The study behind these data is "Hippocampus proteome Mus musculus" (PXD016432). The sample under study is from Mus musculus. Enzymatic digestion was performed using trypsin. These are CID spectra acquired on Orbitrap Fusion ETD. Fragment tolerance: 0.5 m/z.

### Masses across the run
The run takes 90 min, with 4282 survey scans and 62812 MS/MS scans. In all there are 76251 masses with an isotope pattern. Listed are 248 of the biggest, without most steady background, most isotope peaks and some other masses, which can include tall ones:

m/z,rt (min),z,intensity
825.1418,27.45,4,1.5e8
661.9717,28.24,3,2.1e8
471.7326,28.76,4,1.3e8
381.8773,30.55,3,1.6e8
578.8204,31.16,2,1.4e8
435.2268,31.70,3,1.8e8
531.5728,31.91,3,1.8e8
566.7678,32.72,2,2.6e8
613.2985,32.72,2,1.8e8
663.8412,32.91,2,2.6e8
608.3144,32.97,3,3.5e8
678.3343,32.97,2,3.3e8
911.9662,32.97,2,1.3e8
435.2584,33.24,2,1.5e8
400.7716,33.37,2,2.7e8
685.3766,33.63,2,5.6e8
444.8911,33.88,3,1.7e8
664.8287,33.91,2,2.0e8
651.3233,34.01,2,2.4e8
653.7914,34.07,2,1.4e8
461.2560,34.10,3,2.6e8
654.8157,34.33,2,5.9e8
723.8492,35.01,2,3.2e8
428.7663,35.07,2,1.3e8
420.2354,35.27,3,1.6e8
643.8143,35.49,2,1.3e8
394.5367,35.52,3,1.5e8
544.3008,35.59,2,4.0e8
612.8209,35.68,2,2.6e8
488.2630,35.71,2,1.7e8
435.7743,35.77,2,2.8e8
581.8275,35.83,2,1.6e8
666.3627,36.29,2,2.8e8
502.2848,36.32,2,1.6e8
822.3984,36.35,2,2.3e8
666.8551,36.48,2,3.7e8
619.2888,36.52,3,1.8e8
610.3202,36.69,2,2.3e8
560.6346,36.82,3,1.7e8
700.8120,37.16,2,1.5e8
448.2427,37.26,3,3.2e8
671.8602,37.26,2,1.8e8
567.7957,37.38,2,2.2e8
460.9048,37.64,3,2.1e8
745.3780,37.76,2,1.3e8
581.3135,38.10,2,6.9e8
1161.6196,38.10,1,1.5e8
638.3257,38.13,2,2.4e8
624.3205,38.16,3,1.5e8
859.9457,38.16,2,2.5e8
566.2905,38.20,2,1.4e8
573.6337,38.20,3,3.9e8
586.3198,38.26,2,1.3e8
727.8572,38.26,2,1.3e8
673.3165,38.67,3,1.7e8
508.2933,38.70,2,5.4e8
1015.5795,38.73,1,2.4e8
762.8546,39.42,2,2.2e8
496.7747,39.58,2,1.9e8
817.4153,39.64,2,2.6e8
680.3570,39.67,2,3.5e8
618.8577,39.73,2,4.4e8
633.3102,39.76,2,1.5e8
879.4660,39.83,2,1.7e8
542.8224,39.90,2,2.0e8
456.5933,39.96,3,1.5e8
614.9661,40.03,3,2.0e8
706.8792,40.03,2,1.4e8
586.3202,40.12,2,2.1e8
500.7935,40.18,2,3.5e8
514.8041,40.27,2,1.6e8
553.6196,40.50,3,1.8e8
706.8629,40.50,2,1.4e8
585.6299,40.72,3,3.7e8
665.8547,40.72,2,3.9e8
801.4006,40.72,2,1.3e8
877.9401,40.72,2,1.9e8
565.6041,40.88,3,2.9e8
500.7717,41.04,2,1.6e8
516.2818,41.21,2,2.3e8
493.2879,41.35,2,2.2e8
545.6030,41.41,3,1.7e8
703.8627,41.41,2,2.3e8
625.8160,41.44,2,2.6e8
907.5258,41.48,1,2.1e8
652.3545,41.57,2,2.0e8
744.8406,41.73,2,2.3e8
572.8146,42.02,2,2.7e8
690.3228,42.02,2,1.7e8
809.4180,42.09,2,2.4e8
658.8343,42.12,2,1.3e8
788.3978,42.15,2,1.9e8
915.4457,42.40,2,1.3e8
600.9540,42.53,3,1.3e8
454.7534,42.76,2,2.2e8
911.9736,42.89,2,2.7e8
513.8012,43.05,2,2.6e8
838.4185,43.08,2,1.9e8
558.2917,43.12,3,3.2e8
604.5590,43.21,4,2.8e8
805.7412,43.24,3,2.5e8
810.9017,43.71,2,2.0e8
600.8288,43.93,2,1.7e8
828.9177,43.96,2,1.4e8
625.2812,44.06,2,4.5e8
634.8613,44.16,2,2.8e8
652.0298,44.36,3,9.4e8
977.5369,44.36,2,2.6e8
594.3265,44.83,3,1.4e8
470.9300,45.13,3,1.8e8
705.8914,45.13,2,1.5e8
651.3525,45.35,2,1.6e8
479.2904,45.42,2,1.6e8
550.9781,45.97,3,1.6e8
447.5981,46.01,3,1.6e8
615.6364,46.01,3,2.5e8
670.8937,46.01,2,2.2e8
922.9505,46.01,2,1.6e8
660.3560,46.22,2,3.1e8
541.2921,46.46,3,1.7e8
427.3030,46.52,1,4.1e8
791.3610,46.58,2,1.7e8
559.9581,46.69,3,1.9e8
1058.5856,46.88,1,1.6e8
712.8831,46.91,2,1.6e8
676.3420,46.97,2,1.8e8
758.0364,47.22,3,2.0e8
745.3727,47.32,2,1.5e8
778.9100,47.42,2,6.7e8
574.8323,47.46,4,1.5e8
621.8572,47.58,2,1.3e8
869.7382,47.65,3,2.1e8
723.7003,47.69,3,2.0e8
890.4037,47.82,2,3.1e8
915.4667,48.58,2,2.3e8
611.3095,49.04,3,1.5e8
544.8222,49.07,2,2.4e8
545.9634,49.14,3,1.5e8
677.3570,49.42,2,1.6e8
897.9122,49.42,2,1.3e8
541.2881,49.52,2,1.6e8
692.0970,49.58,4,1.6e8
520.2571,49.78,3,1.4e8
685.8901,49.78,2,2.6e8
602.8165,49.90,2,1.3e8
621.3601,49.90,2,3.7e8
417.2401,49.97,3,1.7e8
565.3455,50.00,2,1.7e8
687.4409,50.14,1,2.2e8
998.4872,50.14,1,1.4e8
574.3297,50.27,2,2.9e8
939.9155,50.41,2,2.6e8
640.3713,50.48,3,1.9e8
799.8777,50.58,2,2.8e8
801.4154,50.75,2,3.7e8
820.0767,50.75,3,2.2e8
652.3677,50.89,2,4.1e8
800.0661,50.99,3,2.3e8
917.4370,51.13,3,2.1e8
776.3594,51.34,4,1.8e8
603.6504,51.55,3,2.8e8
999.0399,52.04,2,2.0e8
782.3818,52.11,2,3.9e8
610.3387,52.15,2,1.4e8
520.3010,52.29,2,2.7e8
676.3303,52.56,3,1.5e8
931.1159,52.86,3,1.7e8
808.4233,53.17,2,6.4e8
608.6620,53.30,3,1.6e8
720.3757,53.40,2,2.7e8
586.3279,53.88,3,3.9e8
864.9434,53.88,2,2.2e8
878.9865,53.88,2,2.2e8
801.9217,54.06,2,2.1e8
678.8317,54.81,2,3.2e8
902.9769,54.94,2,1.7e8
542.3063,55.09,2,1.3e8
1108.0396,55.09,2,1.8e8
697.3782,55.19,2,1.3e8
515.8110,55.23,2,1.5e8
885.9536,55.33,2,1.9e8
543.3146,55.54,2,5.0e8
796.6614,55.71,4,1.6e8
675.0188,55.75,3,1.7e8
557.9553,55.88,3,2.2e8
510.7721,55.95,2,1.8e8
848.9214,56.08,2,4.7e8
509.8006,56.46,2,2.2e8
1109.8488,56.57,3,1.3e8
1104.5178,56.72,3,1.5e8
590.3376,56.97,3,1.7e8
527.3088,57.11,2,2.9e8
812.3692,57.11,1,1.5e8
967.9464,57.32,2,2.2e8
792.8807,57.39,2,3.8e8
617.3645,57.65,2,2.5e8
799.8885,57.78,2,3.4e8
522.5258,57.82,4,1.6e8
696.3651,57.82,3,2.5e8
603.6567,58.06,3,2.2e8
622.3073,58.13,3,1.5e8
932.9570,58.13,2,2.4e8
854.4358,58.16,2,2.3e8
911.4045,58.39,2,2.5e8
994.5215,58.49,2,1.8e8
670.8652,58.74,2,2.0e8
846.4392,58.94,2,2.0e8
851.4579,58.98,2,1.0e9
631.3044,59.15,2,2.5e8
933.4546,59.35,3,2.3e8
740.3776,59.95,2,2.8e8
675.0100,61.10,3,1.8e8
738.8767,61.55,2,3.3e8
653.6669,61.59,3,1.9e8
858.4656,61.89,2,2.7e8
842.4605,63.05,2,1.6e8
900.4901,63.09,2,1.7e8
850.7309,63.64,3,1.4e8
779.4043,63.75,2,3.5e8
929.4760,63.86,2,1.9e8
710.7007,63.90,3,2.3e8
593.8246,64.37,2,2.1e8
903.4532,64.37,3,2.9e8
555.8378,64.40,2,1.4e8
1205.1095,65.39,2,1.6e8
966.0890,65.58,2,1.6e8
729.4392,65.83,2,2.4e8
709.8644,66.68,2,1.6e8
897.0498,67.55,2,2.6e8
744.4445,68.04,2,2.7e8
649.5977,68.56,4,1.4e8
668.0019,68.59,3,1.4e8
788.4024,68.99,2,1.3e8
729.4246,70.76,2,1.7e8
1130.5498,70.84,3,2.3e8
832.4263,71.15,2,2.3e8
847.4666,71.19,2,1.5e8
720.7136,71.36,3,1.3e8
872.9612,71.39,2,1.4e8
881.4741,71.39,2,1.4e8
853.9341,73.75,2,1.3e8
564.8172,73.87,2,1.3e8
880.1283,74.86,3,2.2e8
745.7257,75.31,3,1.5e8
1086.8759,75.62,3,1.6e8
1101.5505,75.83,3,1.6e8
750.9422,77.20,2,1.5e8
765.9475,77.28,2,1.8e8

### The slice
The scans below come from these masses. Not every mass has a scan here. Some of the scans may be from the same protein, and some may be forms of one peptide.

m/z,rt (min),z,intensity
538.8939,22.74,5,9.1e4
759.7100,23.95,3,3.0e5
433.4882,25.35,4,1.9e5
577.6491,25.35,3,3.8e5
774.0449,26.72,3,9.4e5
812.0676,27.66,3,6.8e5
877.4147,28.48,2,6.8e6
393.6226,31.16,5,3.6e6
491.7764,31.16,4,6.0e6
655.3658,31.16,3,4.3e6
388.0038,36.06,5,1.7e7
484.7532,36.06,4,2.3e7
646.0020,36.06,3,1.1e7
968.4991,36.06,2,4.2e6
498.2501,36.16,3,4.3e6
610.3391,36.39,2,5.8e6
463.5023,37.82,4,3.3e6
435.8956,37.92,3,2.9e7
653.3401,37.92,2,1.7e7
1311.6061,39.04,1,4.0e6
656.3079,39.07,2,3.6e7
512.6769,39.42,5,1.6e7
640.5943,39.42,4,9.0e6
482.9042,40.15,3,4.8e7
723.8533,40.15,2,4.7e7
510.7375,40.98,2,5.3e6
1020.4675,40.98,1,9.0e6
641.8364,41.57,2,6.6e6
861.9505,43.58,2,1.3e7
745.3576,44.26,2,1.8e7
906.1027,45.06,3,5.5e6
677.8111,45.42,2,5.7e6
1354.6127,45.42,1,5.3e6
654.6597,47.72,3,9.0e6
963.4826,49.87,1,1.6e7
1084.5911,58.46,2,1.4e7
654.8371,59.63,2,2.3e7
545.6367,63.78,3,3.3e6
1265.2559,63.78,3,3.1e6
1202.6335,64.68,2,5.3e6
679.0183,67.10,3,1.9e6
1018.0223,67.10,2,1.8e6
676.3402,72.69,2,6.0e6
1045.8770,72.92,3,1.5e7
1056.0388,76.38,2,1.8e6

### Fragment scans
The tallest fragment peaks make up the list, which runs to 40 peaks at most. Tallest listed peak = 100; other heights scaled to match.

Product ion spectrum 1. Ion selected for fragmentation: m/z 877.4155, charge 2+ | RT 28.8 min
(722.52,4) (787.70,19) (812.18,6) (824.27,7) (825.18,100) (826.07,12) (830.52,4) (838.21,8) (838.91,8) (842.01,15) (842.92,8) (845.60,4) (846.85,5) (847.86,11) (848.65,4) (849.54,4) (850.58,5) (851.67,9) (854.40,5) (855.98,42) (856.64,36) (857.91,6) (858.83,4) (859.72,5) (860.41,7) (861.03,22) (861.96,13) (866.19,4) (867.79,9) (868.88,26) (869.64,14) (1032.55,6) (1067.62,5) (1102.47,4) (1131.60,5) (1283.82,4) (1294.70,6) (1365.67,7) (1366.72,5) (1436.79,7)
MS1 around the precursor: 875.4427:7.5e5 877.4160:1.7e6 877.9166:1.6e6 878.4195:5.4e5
Proposed sequence: (carb)-HHAAYVNNLNATEEK
Match confidence: low
Ion assignments: b6 (722.52); y14^2 (787.70); y9 (1032.55); y10 (1131.60); y11 (1294.70); y12 (1365.67); y12 iso1 (1366.72); y13 (1436.79)

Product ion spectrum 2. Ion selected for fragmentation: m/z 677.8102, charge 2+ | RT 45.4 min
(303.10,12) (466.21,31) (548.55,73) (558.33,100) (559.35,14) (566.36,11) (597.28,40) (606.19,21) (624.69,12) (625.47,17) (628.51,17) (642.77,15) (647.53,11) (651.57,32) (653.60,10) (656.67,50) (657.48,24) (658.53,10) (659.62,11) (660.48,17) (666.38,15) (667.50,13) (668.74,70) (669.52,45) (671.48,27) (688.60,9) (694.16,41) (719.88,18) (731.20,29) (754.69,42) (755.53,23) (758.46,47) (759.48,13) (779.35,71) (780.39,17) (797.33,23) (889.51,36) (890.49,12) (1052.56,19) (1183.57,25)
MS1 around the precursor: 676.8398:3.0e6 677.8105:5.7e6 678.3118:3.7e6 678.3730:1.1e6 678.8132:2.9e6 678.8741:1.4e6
Proposed sequence: (carb)-QMYMSLPQGEK
Match confidence: fairly high
Ion assignments: b2 (303.10); b3 (466.21); y5 (558.33); y5 iso1 (559.35); b4 (597.28); precursor-18^2 (668.74); y6 (671.48); y7 (758.46); y7 iso1 (759.48); b6-18 (779.35); b6 (797.33); y8 (889.51); y8 iso1 (890.49); y9 (1052.56); y10 (1183.57)

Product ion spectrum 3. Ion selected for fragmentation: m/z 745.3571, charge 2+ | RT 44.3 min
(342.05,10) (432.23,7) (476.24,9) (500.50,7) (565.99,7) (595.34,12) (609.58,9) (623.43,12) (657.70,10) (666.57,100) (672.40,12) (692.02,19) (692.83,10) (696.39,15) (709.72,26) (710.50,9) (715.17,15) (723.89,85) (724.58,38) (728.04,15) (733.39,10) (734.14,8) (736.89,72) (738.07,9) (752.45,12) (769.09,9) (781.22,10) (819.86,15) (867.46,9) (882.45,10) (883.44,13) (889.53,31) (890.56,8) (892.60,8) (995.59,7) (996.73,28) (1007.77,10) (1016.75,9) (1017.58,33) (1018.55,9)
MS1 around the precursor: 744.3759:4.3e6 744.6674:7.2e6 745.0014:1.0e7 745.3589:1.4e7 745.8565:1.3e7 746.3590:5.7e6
Proposed sequence: (carb)-DNSIQHEFSLTR
Match confidence: medium
Ion assignments: b3-18 (342.05); y4 (476.24); y8-18^2 (500.50); y9^2 (565.99); y10^2 (609.58); y5 (623.43); y11^2 (666.57); y6 (752.45); b7 (867.46); y7 (889.53); y7 iso1 (890.56); y8 (1017.58); y8 iso1 (1018.55)

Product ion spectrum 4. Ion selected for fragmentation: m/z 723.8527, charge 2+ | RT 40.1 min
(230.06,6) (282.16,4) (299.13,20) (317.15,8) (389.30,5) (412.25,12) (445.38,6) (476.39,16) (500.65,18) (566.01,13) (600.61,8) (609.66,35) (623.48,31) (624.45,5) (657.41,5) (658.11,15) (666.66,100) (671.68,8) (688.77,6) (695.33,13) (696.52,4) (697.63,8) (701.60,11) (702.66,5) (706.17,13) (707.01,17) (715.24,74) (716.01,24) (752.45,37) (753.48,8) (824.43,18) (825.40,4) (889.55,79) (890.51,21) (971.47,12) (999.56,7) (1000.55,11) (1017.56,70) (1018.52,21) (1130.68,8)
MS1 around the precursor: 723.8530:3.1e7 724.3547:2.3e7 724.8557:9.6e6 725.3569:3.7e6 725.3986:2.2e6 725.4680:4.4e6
Proposed sequence: DNSIQHEFSLTR
Match confidence: high
Ion assignments: b2 (230.06); b3-18 (299.13); b3 (317.15); y3 (389.30); b4-18 (412.25); y7^2 (445.38); y4 (476.39); y9^2 (566.01); y10^2 (609.66); y5 (623.48); y5 iso1 (624.45); y11-18^2 (657.41); y11^2 (666.66); b6 (695.33); b6 iso1 (696.52); precursor-18^2 (715.24); y6 (752.45); y6 iso1 (753.48); b7 (824.43); b7 iso1 (825.40); y7 (889.55); y7 iso1 (890.51); b8 (971.47); y8-18 (999.56); y8-17 (1000.55); y8 (1017.56); y8 iso1 (1018.52); y9 (1130.68)

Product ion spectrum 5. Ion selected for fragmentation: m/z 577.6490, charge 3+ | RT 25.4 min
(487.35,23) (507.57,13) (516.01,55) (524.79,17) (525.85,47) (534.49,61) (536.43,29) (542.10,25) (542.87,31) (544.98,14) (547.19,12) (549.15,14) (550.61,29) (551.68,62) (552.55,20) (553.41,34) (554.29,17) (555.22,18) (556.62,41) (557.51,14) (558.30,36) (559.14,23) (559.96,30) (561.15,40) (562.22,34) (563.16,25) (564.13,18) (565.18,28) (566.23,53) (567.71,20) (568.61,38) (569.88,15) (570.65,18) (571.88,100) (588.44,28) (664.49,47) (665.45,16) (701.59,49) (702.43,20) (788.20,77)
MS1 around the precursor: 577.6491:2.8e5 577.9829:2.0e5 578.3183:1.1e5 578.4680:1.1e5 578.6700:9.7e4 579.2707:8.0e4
Proposed sequence: RPPGQKPGPDLTSAPGR
Match confidence: fairly high
Ion assignments: y5 (487.35); b10^2 (516.01); y11^2 (534.49); b5 (536.43); precursor-18^3 (571.88); y6 (588.44); b6 (664.49); b6 iso1 (665.45); y7 (701.59); y7 iso1 (702.43); y16^2 (788.20)

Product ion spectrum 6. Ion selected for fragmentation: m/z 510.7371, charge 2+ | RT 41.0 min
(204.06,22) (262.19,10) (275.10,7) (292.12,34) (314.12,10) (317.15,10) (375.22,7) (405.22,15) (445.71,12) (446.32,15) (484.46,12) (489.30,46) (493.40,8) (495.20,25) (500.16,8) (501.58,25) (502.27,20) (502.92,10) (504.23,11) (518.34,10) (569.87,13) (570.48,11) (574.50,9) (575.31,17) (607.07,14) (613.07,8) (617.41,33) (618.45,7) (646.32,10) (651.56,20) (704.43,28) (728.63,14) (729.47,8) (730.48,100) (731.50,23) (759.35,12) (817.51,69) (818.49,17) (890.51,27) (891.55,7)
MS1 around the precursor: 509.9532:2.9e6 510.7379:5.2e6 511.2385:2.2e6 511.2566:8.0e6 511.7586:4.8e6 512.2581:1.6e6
Proposed sequence: (carb)-C(cam)IEEAIDK
Match confidence: fairly high
Ion assignments: b1 (204.06); y2 (262.19); b2 (317.15); y3 (375.22); y4 or b3 (446.32); y5 or b4 (575.31); b5 (646.32); y6 (704.43); b6 (759.35); y7 (817.51); y7 iso1 (818.49)

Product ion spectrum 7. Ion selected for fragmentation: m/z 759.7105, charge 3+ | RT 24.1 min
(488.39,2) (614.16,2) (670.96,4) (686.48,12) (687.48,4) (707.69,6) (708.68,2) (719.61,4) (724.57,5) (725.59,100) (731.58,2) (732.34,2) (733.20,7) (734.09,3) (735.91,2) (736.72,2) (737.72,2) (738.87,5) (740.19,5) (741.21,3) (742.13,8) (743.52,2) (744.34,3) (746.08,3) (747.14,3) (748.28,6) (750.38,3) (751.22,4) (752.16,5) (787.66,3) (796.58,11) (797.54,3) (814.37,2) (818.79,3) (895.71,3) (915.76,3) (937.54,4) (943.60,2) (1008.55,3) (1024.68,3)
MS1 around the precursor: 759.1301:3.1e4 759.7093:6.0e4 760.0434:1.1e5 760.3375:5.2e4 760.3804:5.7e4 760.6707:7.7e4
Proposed sequence: TKPQQPAGEPATQEQPTPESR
Match confidence: fairly high
Ion assignments: y4 (488.39); y12^2 (670.96); y6 (686.48); y6 iso1 (687.48); b15^2 (796.58); y7 (814.37); b9 (937.54); y8 (943.60); b19^2 (1008.55); y19^2 (1024.68)

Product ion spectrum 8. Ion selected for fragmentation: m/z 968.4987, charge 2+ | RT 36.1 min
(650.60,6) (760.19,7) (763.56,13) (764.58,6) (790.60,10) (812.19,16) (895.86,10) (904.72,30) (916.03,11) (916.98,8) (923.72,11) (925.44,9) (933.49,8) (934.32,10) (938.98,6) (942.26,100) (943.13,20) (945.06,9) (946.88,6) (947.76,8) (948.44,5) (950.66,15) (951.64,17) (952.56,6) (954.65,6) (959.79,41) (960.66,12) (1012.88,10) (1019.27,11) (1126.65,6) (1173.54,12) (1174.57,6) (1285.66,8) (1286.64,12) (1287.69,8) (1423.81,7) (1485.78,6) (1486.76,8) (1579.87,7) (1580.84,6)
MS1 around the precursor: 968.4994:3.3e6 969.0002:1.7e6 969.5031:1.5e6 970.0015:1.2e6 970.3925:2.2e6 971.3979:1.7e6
Proposed sequence: LSLHSLC(cam)SC(cam)DIHRPLK
Match confidence: high
Ion assignments: y5 (650.60); y6 (763.56); y6 iso1 (764.58); b13^2 (790.60); y13^2 (812.19); precursor-18^2 (959.79); b10 (1173.54); b10 iso1 (1174.57); y10 (1285.66); b11 (1286.64); b11 iso1 (1287.69); b12 (1423.81); y12 (1485.78); b13 (1579.87); b13 iso1 (1580.84)

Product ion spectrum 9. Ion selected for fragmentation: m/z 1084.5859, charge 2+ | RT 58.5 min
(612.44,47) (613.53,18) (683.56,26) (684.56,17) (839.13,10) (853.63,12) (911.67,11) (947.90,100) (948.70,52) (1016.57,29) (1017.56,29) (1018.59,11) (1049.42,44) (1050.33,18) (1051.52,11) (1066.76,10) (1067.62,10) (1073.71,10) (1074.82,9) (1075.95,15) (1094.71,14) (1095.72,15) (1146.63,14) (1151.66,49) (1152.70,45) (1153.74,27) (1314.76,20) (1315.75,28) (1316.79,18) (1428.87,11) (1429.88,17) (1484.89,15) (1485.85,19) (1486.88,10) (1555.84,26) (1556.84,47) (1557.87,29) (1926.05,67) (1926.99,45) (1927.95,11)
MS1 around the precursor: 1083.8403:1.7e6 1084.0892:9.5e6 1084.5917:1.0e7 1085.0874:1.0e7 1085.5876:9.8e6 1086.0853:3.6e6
Proposed sequence: C(cam)LPQIQLYGPTNVAPIIN(deam)R
Match confidence: medium
Ion assignments: b5 (612.44); b7 (853.63); y17^2 (947.90); b8 (1016.57); b9 (1073.71); precursor-18^2 (1075.95); y10 (1095.72); y11 (1152.70); y11 iso1 (1153.74); y12 (1315.75); y12 iso1 (1316.79); y13 (1428.87); b13 (1484.89); b14 (1555.84); y14 (1556.84); y14 iso1 (1557.87)

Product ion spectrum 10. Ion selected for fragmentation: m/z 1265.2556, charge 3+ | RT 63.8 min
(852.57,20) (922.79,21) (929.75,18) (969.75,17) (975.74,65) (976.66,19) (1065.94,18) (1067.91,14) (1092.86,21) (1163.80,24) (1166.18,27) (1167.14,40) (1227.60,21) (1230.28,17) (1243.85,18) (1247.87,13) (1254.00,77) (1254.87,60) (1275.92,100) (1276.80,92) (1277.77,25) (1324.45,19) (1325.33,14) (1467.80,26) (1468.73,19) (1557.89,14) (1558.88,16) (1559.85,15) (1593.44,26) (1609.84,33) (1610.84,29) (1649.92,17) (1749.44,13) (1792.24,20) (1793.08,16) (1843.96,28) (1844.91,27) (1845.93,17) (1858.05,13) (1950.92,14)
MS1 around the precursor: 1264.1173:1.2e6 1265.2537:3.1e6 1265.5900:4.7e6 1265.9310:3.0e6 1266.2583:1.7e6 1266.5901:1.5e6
Proposed sequence: IPPNFEVSHDFAINFDPEN(deam)PEC(cam)EEISGVIASYR
Match confidence: very low
Alternatives: IPPN(deam)FEVSHDFAINFDPENPEC(cam)EEISGVIASYR, very low; IPPNFEVSHDFAIN(deam)FDPENPEC(cam)EEISGVIASYR, very low; IPPNFEVSHDFAINFDPENPEC(cam)EEISGVIASYR as its M+1 isotope, very low
Ion assignments, assuming the first: y8 (852.57); b16^2 (922.79); y17^2 (975.74); b13 (1467.80); b13 iso1 (1468.73); b28^2 (1593.44); y14 (1609.84); y14 iso1 (1610.84); b29^2 (1649.92); y31^2 (1792.24); b16 (1843.96); b16 iso1 (1844.91); y17 (1950.92)

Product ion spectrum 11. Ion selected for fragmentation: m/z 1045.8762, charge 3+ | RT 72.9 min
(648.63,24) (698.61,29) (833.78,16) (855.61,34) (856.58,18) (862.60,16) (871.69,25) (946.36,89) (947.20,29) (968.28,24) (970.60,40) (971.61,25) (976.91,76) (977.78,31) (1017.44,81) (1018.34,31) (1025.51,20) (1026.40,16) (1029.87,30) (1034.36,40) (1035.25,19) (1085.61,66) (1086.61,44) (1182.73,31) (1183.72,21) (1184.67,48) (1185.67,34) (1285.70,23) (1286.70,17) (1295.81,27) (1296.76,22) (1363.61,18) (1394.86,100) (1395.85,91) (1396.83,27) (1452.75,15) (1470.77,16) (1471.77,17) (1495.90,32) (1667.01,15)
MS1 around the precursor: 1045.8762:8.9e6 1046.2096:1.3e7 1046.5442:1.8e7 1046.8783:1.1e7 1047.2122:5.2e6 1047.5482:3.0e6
Proposed sequence: not identified

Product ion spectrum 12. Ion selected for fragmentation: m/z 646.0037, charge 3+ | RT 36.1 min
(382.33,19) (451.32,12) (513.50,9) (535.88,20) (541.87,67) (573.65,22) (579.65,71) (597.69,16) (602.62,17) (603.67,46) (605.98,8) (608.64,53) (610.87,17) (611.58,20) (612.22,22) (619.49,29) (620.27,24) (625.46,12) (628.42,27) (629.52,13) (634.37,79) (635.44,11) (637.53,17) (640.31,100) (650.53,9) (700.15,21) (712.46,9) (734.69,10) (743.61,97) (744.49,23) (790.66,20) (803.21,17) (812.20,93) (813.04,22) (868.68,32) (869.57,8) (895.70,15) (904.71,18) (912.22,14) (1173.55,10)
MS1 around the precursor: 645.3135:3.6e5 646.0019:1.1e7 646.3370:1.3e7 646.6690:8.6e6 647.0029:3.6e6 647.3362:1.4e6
Same neutral mass as scan 8, in a different charge state and at about the same time. Shared peaks include that scan's b10, b13^2, y5 and y13^2.
Proposed sequence: LSLHSLC(cam)SC(cam)DIHRPLK
Match confidence: high
Ion assignments: y6^2 (382.33); b4 (451.32); y4 (513.50); y13^3 (541.87); y14^3 (579.65); y15^3 (608.64); precursor-18^3 (640.31); y5 (650.53); y11^2 (700.15); b12^2 (712.46); y12^2 (743.61); b13^2 (790.66); y13^2 (812.20); y14^2 (868.68); b15^2 (895.70); y15^2 (912.22); b10 (1173.55)

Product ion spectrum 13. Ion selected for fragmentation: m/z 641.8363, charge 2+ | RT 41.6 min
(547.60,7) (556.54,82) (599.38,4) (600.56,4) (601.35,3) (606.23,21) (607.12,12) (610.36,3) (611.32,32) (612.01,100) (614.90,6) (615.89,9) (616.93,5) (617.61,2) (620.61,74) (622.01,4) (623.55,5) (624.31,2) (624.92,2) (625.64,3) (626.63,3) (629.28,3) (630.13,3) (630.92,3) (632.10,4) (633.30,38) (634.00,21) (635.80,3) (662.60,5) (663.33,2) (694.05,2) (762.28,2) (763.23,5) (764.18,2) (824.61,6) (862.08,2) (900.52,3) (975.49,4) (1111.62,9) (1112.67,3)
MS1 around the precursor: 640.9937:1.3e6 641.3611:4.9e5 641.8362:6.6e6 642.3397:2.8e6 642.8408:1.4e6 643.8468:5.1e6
Proposed sequence: unidentified

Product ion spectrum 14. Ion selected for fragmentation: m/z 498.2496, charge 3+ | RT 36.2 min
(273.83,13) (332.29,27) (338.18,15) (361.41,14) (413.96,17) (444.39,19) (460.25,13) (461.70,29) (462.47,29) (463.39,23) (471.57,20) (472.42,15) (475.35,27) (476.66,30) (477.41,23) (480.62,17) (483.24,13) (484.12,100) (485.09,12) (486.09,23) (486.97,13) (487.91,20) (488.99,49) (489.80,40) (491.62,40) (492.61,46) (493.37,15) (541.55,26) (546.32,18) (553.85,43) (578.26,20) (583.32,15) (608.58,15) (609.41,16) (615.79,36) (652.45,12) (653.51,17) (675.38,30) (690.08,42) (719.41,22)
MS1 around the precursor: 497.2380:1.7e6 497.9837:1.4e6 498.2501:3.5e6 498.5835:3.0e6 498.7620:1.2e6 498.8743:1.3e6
Proposed sequence: (carb)-AYGRDIVEAHYR
Match confidence: fairly high
Ion assignments: y4^2 (273.83); y2 or y5^2 (338.18); y7^2 (444.39); y3 (475.35); precursor-18^3 (492.61); y4 (546.32); b10^2 or a5 (578.26); y10^2 (608.58); y5 (675.38); y11^2 (690.08); b6 (719.41)

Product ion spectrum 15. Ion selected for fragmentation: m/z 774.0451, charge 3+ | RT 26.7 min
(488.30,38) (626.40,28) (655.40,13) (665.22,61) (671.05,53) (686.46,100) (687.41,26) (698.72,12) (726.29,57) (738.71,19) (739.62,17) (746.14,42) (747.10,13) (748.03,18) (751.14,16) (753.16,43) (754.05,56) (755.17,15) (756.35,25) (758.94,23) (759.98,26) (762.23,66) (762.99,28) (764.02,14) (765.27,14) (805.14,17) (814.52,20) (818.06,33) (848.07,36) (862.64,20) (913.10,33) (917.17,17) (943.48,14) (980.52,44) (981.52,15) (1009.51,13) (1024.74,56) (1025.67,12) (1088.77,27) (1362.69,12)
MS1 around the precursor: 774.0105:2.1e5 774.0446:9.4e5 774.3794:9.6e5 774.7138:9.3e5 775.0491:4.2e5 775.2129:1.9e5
Proposed sequence: (carb)-TKPQQPAGEPATQEQPTPESR
Match confidence: very low
Ion assignments: y4 (488.30); b5 (626.40); y12^2 (671.05); y6 (686.46); y6 iso1 (687.41); y20^3 (726.29); b14^2 (754.05); y7 (814.52); b15^2 (818.06); y16^2 (848.07); b17^2 (917.17); y8 (943.48); b9 (980.52); b9 iso1 (981.52); y19^2 (1024.74); y20^2 (1088.77)

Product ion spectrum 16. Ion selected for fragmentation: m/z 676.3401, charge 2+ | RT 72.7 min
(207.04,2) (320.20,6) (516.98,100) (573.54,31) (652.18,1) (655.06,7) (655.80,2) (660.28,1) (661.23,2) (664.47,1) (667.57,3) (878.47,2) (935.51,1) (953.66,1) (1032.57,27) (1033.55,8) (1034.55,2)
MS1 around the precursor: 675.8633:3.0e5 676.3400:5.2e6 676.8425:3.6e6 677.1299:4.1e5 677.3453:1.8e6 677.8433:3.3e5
Proposed sequence: (carb)-YLPGPLQDMFK
Match confidence: low
Ion assignments: b1 (207.04); b2 (320.20); y9^2 (516.98); y10^2 (573.54); precursor-18^2 (667.57); y7 (878.47); y8 (935.51); y9 (1032.57); y9 iso1 (1033.55)

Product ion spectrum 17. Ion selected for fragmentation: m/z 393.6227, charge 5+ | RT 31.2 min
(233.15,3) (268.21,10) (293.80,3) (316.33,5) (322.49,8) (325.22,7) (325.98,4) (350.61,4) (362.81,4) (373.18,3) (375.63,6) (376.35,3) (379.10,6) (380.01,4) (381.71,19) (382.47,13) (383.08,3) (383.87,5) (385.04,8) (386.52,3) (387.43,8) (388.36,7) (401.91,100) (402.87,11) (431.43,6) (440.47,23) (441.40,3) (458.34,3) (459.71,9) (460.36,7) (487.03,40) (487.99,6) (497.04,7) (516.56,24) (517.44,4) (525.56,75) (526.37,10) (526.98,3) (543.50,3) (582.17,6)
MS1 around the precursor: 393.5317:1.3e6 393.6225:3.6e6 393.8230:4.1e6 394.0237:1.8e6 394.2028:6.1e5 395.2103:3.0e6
Proposed sequence: RKHVLSGTLGIPEHTYR
Match confidence: fairly high
Ion assignments: b2-17 (268.21); y6^2 (401.91); b8^2 (440.47); y8^2 (487.03); b10-18^2 (516.56); b10^2 (525.56)

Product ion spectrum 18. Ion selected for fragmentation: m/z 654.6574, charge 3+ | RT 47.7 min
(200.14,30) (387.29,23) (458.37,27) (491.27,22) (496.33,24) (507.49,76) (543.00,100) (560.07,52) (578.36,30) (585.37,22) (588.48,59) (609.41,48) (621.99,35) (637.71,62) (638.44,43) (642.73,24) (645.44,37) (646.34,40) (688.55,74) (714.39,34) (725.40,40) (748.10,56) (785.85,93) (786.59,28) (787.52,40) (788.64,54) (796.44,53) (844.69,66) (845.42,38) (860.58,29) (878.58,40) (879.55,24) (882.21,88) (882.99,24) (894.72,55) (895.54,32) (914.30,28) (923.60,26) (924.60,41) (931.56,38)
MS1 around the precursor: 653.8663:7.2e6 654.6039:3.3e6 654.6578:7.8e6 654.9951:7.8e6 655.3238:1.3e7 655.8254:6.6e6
Proposed sequence: (carb)-RPSANC(cam)DPYAVTEAIVR
Match confidence: very low
Ion assignments: b1 (200.14); y3 (387.29); y4 (458.37); y10^2 (560.07); b10^2 (588.48); b11^2 (637.71); y6 (688.55); y7 (787.52); b14^2 (788.64); y16^2 (882.21); b16^2 (894.72); b8-18 (923.60)

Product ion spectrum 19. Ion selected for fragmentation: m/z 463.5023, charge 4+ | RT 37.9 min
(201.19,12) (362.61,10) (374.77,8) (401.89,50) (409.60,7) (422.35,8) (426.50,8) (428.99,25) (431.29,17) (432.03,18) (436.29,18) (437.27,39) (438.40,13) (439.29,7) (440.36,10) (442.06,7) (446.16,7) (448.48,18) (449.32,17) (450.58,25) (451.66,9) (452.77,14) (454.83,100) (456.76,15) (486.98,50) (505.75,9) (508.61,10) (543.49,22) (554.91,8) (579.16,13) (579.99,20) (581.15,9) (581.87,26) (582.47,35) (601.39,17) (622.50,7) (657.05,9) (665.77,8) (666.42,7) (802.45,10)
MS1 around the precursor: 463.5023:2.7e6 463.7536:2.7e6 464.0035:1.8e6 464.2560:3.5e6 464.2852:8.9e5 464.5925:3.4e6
Proposed sequence: (carb)-KHVLSGTLGIPEHTYR
Match confidence: very low
Alternatives: K(carb)HVLSGTLGIPEHTYR, very low
Ion assignments, assuming the first: y6^2 (401.89); y3-17 (422.35); b8-18^2 (431.29); b8^2 (440.36); y8^2 (486.98); y9^2 (543.49); y11^2 (622.50); y12^2 (665.77); y6 (802.45)

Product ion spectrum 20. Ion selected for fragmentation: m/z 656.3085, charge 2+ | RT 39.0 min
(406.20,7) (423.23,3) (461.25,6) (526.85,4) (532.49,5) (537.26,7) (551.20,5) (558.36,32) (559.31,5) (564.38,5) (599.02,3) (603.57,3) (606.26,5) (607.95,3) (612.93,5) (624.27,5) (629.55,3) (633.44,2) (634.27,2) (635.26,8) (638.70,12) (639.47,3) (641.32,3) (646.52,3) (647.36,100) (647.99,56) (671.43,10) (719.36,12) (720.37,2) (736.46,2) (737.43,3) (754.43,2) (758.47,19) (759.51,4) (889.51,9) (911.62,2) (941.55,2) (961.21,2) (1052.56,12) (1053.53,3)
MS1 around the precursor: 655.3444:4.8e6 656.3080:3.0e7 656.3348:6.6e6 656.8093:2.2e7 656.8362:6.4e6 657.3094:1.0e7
Compared with scan 2, the neutral mass is about 43.00 Da lighter. Recurring here: that scan's y5, y6, y7, y8 and y9. Moved by the same mass: scan 2's b3 to 423.23, b6 to 754.43.
Proposed sequence: QMYMSLPQGEK
Match confidence: high
Ion assignments: b3-17 (406.20); b3 (423.23); y4 (461.25); y9^2 (526.85); b4-17 (537.26); y5 (558.36); y5 iso1 (559.31); b5-17 (624.27); b5 (641.32); precursor-18^2 (647.36); y6 (671.43); b6-18 (736.46); b6-17 (737.43); b6 (754.43); y7 (758.47); y7 iso1 (759.51); y8 (889.51); y9 (1052.56); y9 iso1 (1053.53)

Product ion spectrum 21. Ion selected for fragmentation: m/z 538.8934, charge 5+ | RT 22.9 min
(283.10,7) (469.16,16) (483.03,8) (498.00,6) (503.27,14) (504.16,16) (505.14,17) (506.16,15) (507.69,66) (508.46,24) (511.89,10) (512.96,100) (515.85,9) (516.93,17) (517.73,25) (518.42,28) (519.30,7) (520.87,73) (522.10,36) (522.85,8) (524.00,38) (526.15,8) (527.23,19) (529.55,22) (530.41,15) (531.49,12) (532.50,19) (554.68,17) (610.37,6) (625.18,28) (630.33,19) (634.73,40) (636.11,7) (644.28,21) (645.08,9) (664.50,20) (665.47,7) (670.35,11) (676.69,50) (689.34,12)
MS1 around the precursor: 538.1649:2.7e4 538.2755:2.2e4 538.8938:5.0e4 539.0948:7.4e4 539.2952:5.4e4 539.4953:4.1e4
Proposed sequence: unassigned

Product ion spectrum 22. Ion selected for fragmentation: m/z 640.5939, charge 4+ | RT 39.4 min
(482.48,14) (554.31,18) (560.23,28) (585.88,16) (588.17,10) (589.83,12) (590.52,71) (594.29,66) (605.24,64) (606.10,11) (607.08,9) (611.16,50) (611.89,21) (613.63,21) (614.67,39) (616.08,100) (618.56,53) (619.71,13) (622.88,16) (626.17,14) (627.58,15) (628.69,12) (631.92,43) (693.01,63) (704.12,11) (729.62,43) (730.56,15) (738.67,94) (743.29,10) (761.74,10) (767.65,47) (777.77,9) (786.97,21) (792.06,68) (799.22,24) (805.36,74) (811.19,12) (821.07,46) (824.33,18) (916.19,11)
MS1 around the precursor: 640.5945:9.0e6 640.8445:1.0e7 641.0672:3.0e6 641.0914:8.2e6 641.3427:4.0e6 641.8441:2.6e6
Proposed sequence: VSC(cam)HGLLDRDTLTKPHPC(cam)VLLK
Match confidence: high
Ion assignments: y8^2 (482.48); y18^3 (693.01); y12^2 (704.12); y6 (729.62); y6 iso1 (730.56); y19^3 (738.67); y13^2 (761.74); b7 or b20^3 (767.65); y20^3 (792.06); b14^2 (799.22); b21^3 (805.36); y21^3 (821.07); b16^2 (916.19)

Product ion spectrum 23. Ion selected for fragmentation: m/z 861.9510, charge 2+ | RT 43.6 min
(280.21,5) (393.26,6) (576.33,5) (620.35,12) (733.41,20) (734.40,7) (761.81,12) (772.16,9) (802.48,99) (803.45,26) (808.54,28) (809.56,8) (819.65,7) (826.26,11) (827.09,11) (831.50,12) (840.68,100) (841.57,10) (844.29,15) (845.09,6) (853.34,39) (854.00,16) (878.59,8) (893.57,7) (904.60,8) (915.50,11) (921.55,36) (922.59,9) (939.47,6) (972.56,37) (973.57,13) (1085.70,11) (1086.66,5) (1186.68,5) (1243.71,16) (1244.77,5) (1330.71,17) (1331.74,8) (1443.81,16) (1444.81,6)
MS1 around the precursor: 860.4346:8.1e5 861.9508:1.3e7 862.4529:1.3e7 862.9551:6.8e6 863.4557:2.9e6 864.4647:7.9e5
Proposed sequence: (carb)-HVLSGTLGIPEHTYR
Match confidence: medium
Ion assignments: b2 (280.21); b3 (393.26); y4 (576.33); b6-18 (620.35); b7-18 (733.41); b7-18 iso1 (734.40); y14^2 (772.16); y6 (802.48); y6 iso1 (803.45); b8 (808.54); b8 iso1 (809.56); precursor-18^2 (853.34); a9 (893.57); b9-17 (904.60); y7 (915.50); b9 (921.55); b9 iso1 (922.59); y8 (972.56); y8 iso1 (973.57); y9 (1085.70); y9 iso1 (1086.66); y10 (1186.68); y11 (1243.71); y11 iso1 (1244.77); y12 (1330.71); y12 iso1 (1331.74); y13 (1443.81); y13 iso1 (1444.81)

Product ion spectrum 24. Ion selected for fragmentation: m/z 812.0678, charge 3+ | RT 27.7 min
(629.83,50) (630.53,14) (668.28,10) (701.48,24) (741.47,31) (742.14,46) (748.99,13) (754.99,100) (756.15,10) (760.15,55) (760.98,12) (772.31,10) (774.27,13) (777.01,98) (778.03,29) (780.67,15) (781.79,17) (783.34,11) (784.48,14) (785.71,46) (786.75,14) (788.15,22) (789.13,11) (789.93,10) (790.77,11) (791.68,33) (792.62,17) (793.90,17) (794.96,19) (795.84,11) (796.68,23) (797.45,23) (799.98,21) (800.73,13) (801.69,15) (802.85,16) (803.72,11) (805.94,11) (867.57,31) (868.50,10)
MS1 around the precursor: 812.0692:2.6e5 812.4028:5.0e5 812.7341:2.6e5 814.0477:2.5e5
Against scan 5, this peptide measures about 703.26 Da heavier. Shared peaks include that scan's y7 and y16^2. Shifted by that mass, divided by the ion's charge: scan 5's b10^2 to 867.57 (b16^2 here).
Proposed sequence: GDMEDRRPPGQKPGPDLTSAPGR
Match confidence: low
Ion assignments: y18^3 (629.83); y7 (701.48); y21^3 (754.99); y16^2 (788.15); b16^2 (867.57)

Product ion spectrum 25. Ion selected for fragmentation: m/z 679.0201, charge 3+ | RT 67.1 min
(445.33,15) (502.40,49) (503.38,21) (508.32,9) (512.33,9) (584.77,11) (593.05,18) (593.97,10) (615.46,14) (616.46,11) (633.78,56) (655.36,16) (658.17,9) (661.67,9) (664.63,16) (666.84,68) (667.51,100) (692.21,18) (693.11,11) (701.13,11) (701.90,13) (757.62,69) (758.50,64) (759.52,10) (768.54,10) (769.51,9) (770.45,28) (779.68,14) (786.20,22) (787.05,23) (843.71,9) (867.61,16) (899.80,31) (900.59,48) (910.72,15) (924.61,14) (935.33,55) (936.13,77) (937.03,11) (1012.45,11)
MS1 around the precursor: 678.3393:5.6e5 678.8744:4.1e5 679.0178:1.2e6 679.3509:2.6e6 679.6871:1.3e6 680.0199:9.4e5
Proposed sequence: LPMSIIIVGVGNADFSDMR
Match confidence: fairly high
Ion assignments: y4 (508.32); b10^2 (512.33); y11^2 (584.77); b13^2 (633.78); y5 (655.36); b7 (768.54); y6 (770.45); b8 (867.61); b9 (924.61); y9 (1012.45)

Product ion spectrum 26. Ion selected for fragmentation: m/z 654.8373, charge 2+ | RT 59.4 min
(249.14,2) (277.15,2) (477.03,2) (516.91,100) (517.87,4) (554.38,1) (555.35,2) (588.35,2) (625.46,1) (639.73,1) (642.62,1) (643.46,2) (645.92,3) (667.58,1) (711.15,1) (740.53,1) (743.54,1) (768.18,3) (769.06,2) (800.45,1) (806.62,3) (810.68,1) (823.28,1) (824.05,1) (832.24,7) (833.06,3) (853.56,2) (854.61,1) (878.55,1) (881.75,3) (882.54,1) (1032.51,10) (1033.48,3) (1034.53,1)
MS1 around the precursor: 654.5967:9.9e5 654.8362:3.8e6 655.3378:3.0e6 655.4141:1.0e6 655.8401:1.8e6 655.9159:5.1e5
Proposed sequence: YLPGPLQDMFK
Match confidence: medium
Ion assignments: a2 (249.14); y9^2 (516.91); precursor-18^2 (645.92); y9 (1032.51); y9 iso1 (1033.48)

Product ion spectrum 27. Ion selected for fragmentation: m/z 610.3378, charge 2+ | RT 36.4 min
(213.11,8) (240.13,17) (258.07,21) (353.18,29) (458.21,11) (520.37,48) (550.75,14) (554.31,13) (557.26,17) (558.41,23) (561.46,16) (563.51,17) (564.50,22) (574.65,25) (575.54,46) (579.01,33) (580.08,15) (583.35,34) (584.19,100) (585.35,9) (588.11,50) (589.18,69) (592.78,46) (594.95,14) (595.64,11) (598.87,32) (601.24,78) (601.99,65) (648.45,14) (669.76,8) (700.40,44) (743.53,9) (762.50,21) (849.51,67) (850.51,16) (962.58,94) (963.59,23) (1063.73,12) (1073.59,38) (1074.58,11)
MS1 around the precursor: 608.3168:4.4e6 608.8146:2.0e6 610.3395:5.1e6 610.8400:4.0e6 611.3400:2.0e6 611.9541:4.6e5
Proposed sequence: (cam)-VTLSNQPYIK
Match confidence: medium
Ion assignments: b2-18 (240.13); b2 (258.07); b3-18 (353.18); b4 (458.21); y4 (520.37); b5-18 (554.31); precursor-18^2 (601.24); y5 (648.45); b6 (700.40); y6 (762.50); y7 (849.51); y7 iso1 (850.51); y8 (962.58); y8 iso1 (963.59); y9 (1063.73); b9 (1073.59); b9 iso1 (1074.58)

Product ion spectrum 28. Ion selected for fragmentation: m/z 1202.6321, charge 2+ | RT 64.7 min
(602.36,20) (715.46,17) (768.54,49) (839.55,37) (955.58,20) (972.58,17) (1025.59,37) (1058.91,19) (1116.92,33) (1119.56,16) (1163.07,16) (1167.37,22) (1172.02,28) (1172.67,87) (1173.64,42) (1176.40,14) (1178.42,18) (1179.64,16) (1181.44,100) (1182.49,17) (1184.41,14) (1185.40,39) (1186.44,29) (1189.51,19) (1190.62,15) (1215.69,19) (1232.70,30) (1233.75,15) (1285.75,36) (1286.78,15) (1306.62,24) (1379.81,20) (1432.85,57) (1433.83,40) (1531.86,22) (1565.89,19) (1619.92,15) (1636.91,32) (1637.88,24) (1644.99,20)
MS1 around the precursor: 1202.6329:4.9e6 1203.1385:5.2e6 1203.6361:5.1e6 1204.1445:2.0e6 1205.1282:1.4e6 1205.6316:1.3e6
Proposed sequence: (carb)-ESKKEDLVFIFWAPENAPLK
Match confidence: very low
Alternatives: ESK(carb)KEDLVFIFWAPENAPLK, very low; ESKK(carb)EDLVFIFWAPENAPLK, very low
Ion assignments, assuming the first: y7 (768.54); y8 (839.55); b8-17 (955.58); b8 (972.58); y9 (1025.59); y19^2 (1116.92); b9 (1119.56); y10 (1172.67); y10 iso1 (1173.64); b10-17 (1215.69); b10 (1232.70); b10 iso1 (1233.75); y11 (1285.75); y11 iso1 (1286.78); b11 (1379.81); y12 (1432.85); y12 iso1 (1433.83); y13 (1531.86); b12 (1565.89); b13-17 (1619.92); b13 (1636.91); b13 iso1 (1637.88); y14 (1644.99)

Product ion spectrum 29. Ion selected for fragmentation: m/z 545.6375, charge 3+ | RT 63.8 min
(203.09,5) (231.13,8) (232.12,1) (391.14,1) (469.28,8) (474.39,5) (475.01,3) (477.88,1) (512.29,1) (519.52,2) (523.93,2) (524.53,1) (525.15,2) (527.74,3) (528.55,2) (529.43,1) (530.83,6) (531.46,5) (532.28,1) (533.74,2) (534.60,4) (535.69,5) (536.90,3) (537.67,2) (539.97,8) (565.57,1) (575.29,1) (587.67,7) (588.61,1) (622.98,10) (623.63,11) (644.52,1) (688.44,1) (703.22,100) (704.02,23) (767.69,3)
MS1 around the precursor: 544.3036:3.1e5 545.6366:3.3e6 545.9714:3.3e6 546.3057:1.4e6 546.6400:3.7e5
Proposed sequence: TEC(cam)ALLGFVLDLKR
Match confidence: high
Ion assignments: a2 (203.09); b2 (231.13); y8^2 (474.39); y9^2 (530.83); precursor-18^3 (539.97); y10^2 (587.67); y11^2 (622.98); y12^2 (703.22); y13^2 (767.69)

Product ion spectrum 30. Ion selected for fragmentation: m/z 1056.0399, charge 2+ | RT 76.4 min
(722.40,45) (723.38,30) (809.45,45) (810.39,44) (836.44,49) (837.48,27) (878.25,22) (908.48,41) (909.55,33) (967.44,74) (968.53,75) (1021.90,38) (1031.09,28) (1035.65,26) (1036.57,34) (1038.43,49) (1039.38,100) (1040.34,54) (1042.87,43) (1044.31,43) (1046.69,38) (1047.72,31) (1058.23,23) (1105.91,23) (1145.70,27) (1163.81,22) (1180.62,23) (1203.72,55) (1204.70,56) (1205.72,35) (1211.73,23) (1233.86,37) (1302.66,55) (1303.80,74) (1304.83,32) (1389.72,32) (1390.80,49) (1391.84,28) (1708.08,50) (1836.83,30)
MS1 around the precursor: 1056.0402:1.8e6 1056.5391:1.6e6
Proposed sequence: (carb)-YSVLLVLTDGVVSDMAETR
Match confidence: low
Ion assignments: y6 (722.40); y7 (809.45); y8 (908.48); b11 (1203.72); b12 (1302.66); b13 (1389.72)

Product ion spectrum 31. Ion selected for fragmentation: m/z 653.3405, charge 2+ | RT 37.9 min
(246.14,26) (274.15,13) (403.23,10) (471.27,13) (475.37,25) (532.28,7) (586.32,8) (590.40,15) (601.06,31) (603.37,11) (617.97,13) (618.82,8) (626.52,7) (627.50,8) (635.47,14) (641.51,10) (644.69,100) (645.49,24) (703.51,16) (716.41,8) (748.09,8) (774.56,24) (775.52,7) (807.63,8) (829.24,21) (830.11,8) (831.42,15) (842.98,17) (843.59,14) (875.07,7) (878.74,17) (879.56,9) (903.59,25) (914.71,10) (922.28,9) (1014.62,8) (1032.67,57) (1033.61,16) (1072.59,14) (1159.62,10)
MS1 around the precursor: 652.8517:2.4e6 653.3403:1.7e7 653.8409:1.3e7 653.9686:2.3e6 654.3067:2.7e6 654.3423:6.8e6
Proposed sequence: C(cam)IEEAIDKLSK
Match confidence: high
Ion assignments: a2 (246.14); b2 (274.15); b3 (403.23); y4 (475.37); b4 (532.28); b5-17 (586.32); y5 (590.40); b5 (603.37); precursor-18^2 (644.69); y6 (703.51); b6 (716.41); y7 (774.56); y7 iso1 (775.52); b7 (831.42); y8 (903.59); y9-18 (1014.62); y9 (1032.67); y9 iso1 (1033.61); b9 (1072.59); b10 (1159.62)

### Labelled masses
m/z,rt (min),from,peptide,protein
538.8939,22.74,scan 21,not assigned,-
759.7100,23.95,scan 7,TKPQQPAGEPATQEQPTPESR,Rph3a
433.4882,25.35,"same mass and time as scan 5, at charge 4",RPPGQKPGPDLTSAPGR,Rph3a
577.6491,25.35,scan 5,RPPGQKPGPDLTSAPGR,Rph3a
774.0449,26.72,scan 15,(carb)-TKPQQPAGEPATQEQPTPESR (only a guess),"Rph3a, if the peptide is right"
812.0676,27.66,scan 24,GDMEDRRPPGQKPGPDLTSAPGR (uncertain),"Rph3a, if the peptide is right"
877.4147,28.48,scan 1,(carb)-HHAAYVNNLNATEEK (only a guess),"Sod2, if the peptide is right"
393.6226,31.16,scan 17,RKHVLSGTLGIPEHTYR,Thy1
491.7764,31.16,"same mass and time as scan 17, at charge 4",RKHVLSGTLGIPEHTYR,Thy1
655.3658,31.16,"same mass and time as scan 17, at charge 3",RKHVLSGTLGIPEHTYR,Thy1
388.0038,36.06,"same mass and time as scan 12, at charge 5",LSLHSLC(cam)SC(cam)DIHRPLK,Cpne6
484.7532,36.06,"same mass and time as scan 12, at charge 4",LSLHSLC(cam)SC(cam)DIHRPLK,Cpne6
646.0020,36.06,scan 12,LSLHSLC(cam)SC(cam)DIHRPLK,Cpne6
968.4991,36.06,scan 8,LSLHSLC(cam)SC(cam)DIHRPLK,Cpne6
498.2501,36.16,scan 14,(carb)-AYGRDIVEAHYR,Glul
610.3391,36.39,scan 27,(cam)-VTLSNQPYIK (uncertain),"Thy1, if the peptide is right"
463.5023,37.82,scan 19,(carb)-KHVLSGTLGIPEHTYR (only a guess),"Thy1, if the peptide is right"
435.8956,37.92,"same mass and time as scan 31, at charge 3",C(cam)IEEAIDKLSK,Glul
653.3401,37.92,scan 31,C(cam)IEEAIDKLSK,Glul
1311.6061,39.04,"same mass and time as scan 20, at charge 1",QMYMSLPQGEK,Glul
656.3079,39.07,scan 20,QMYMSLPQGEK,Glul
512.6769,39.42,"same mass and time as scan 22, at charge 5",VSC(cam)HGLLDRDTLTKPHPC(cam)VLLK,Cpne6
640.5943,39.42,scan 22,VSC(cam)HGLLDRDTLTKPHPC(cam)VLLK,Cpne6
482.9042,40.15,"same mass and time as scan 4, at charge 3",DNSIQHEFSLTR,Thy1
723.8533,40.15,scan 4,DNSIQHEFSLTR,Thy1
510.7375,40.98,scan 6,(carb)-C(cam)IEEAIDK,Glul
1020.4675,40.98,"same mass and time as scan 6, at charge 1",(carb)-C(cam)IEEAIDK,Glul
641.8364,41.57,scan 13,not assigned,-
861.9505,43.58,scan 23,(carb)-HVLSGTLGIPEHTYR (uncertain),"Thy1, if the peptide is right"
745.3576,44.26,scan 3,(carb)-DNSIQHEFSLTR (uncertain),"Thy1, if the peptide is right"
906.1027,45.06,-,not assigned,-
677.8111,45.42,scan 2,(carb)-QMYMSLPQGEK,Glul
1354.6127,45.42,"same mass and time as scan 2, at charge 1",(carb)-QMYMSLPQGEK,Glul
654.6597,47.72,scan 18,(carb)-RPSANC(cam)DPYAVTEAIVR (only a guess),"Glul, if the peptide is right"
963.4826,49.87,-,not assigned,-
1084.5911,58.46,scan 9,C(cam)LPQIQLYGPTNVAPIIN(deam)R (uncertain),"Cpne6, if the peptide is right"
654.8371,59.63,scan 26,YLPGPLQDMFK (uncertain),"Cplx2 (or a close relative), if the peptide is right"
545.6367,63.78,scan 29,TEC(cam)ALLGFVLDLKR,Atp2b3
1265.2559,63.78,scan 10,IPPNFEVSHDFAINFDPEN(deam)PEC(cam)EEISGVIASYR (only a guess),"Cpne6, if the peptide is right"
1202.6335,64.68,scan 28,(carb)-ESKKEDLVFIFWAPENAPLK (only a guess),"Cfl1, if the peptide is right"
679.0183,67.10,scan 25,LPMSIIIVGVGNADFSDMR,Cpne6
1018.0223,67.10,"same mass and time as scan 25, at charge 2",LPMSIIIVGVGNADFSDMR,Cpne6
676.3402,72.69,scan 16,(carb)-YLPGPLQDMFK (only a guess),"Cplx2 (or a close relative), if the peptide is right"
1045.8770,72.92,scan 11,not assigned,-
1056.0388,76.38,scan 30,(carb)-YSVLLVLTDGVVSDMAETR (only a guess),"Cpne6, if the peptide is right"

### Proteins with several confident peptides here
- Scans 2, 6, 14, 20 and 31: 4 peptides of Glutamine synthetase (Glul, P15105). These scans cover residues 15-25, 170-181 and 269-279 of its 373 residues. Scan 18 may belong here too.
- Scans 4 and 17: 2 peptides of Thy-1 membrane glycoprotein (Thy1, P01831). These scans cover residues 46-57 and 60-76 of its 162 residues. Scans 3, 19, 23 and 27 may belong here too.
- Scans 5 and 7: 2 peptides of Rabphilin-3A (Rph3a, P47708). These scans cover residues 172-192 and 207-223 of its 681 residues. Scans 15 and 24 may belong here too.
- Scans 8, 12, 22 and 25: 3 peptides of Copine-6 (Cpne6, Q9Z140). These scans cover residues 26-47, 209-224 and 462-480 of its 557 residues. Scans 9, 10 and 30 may belong here too.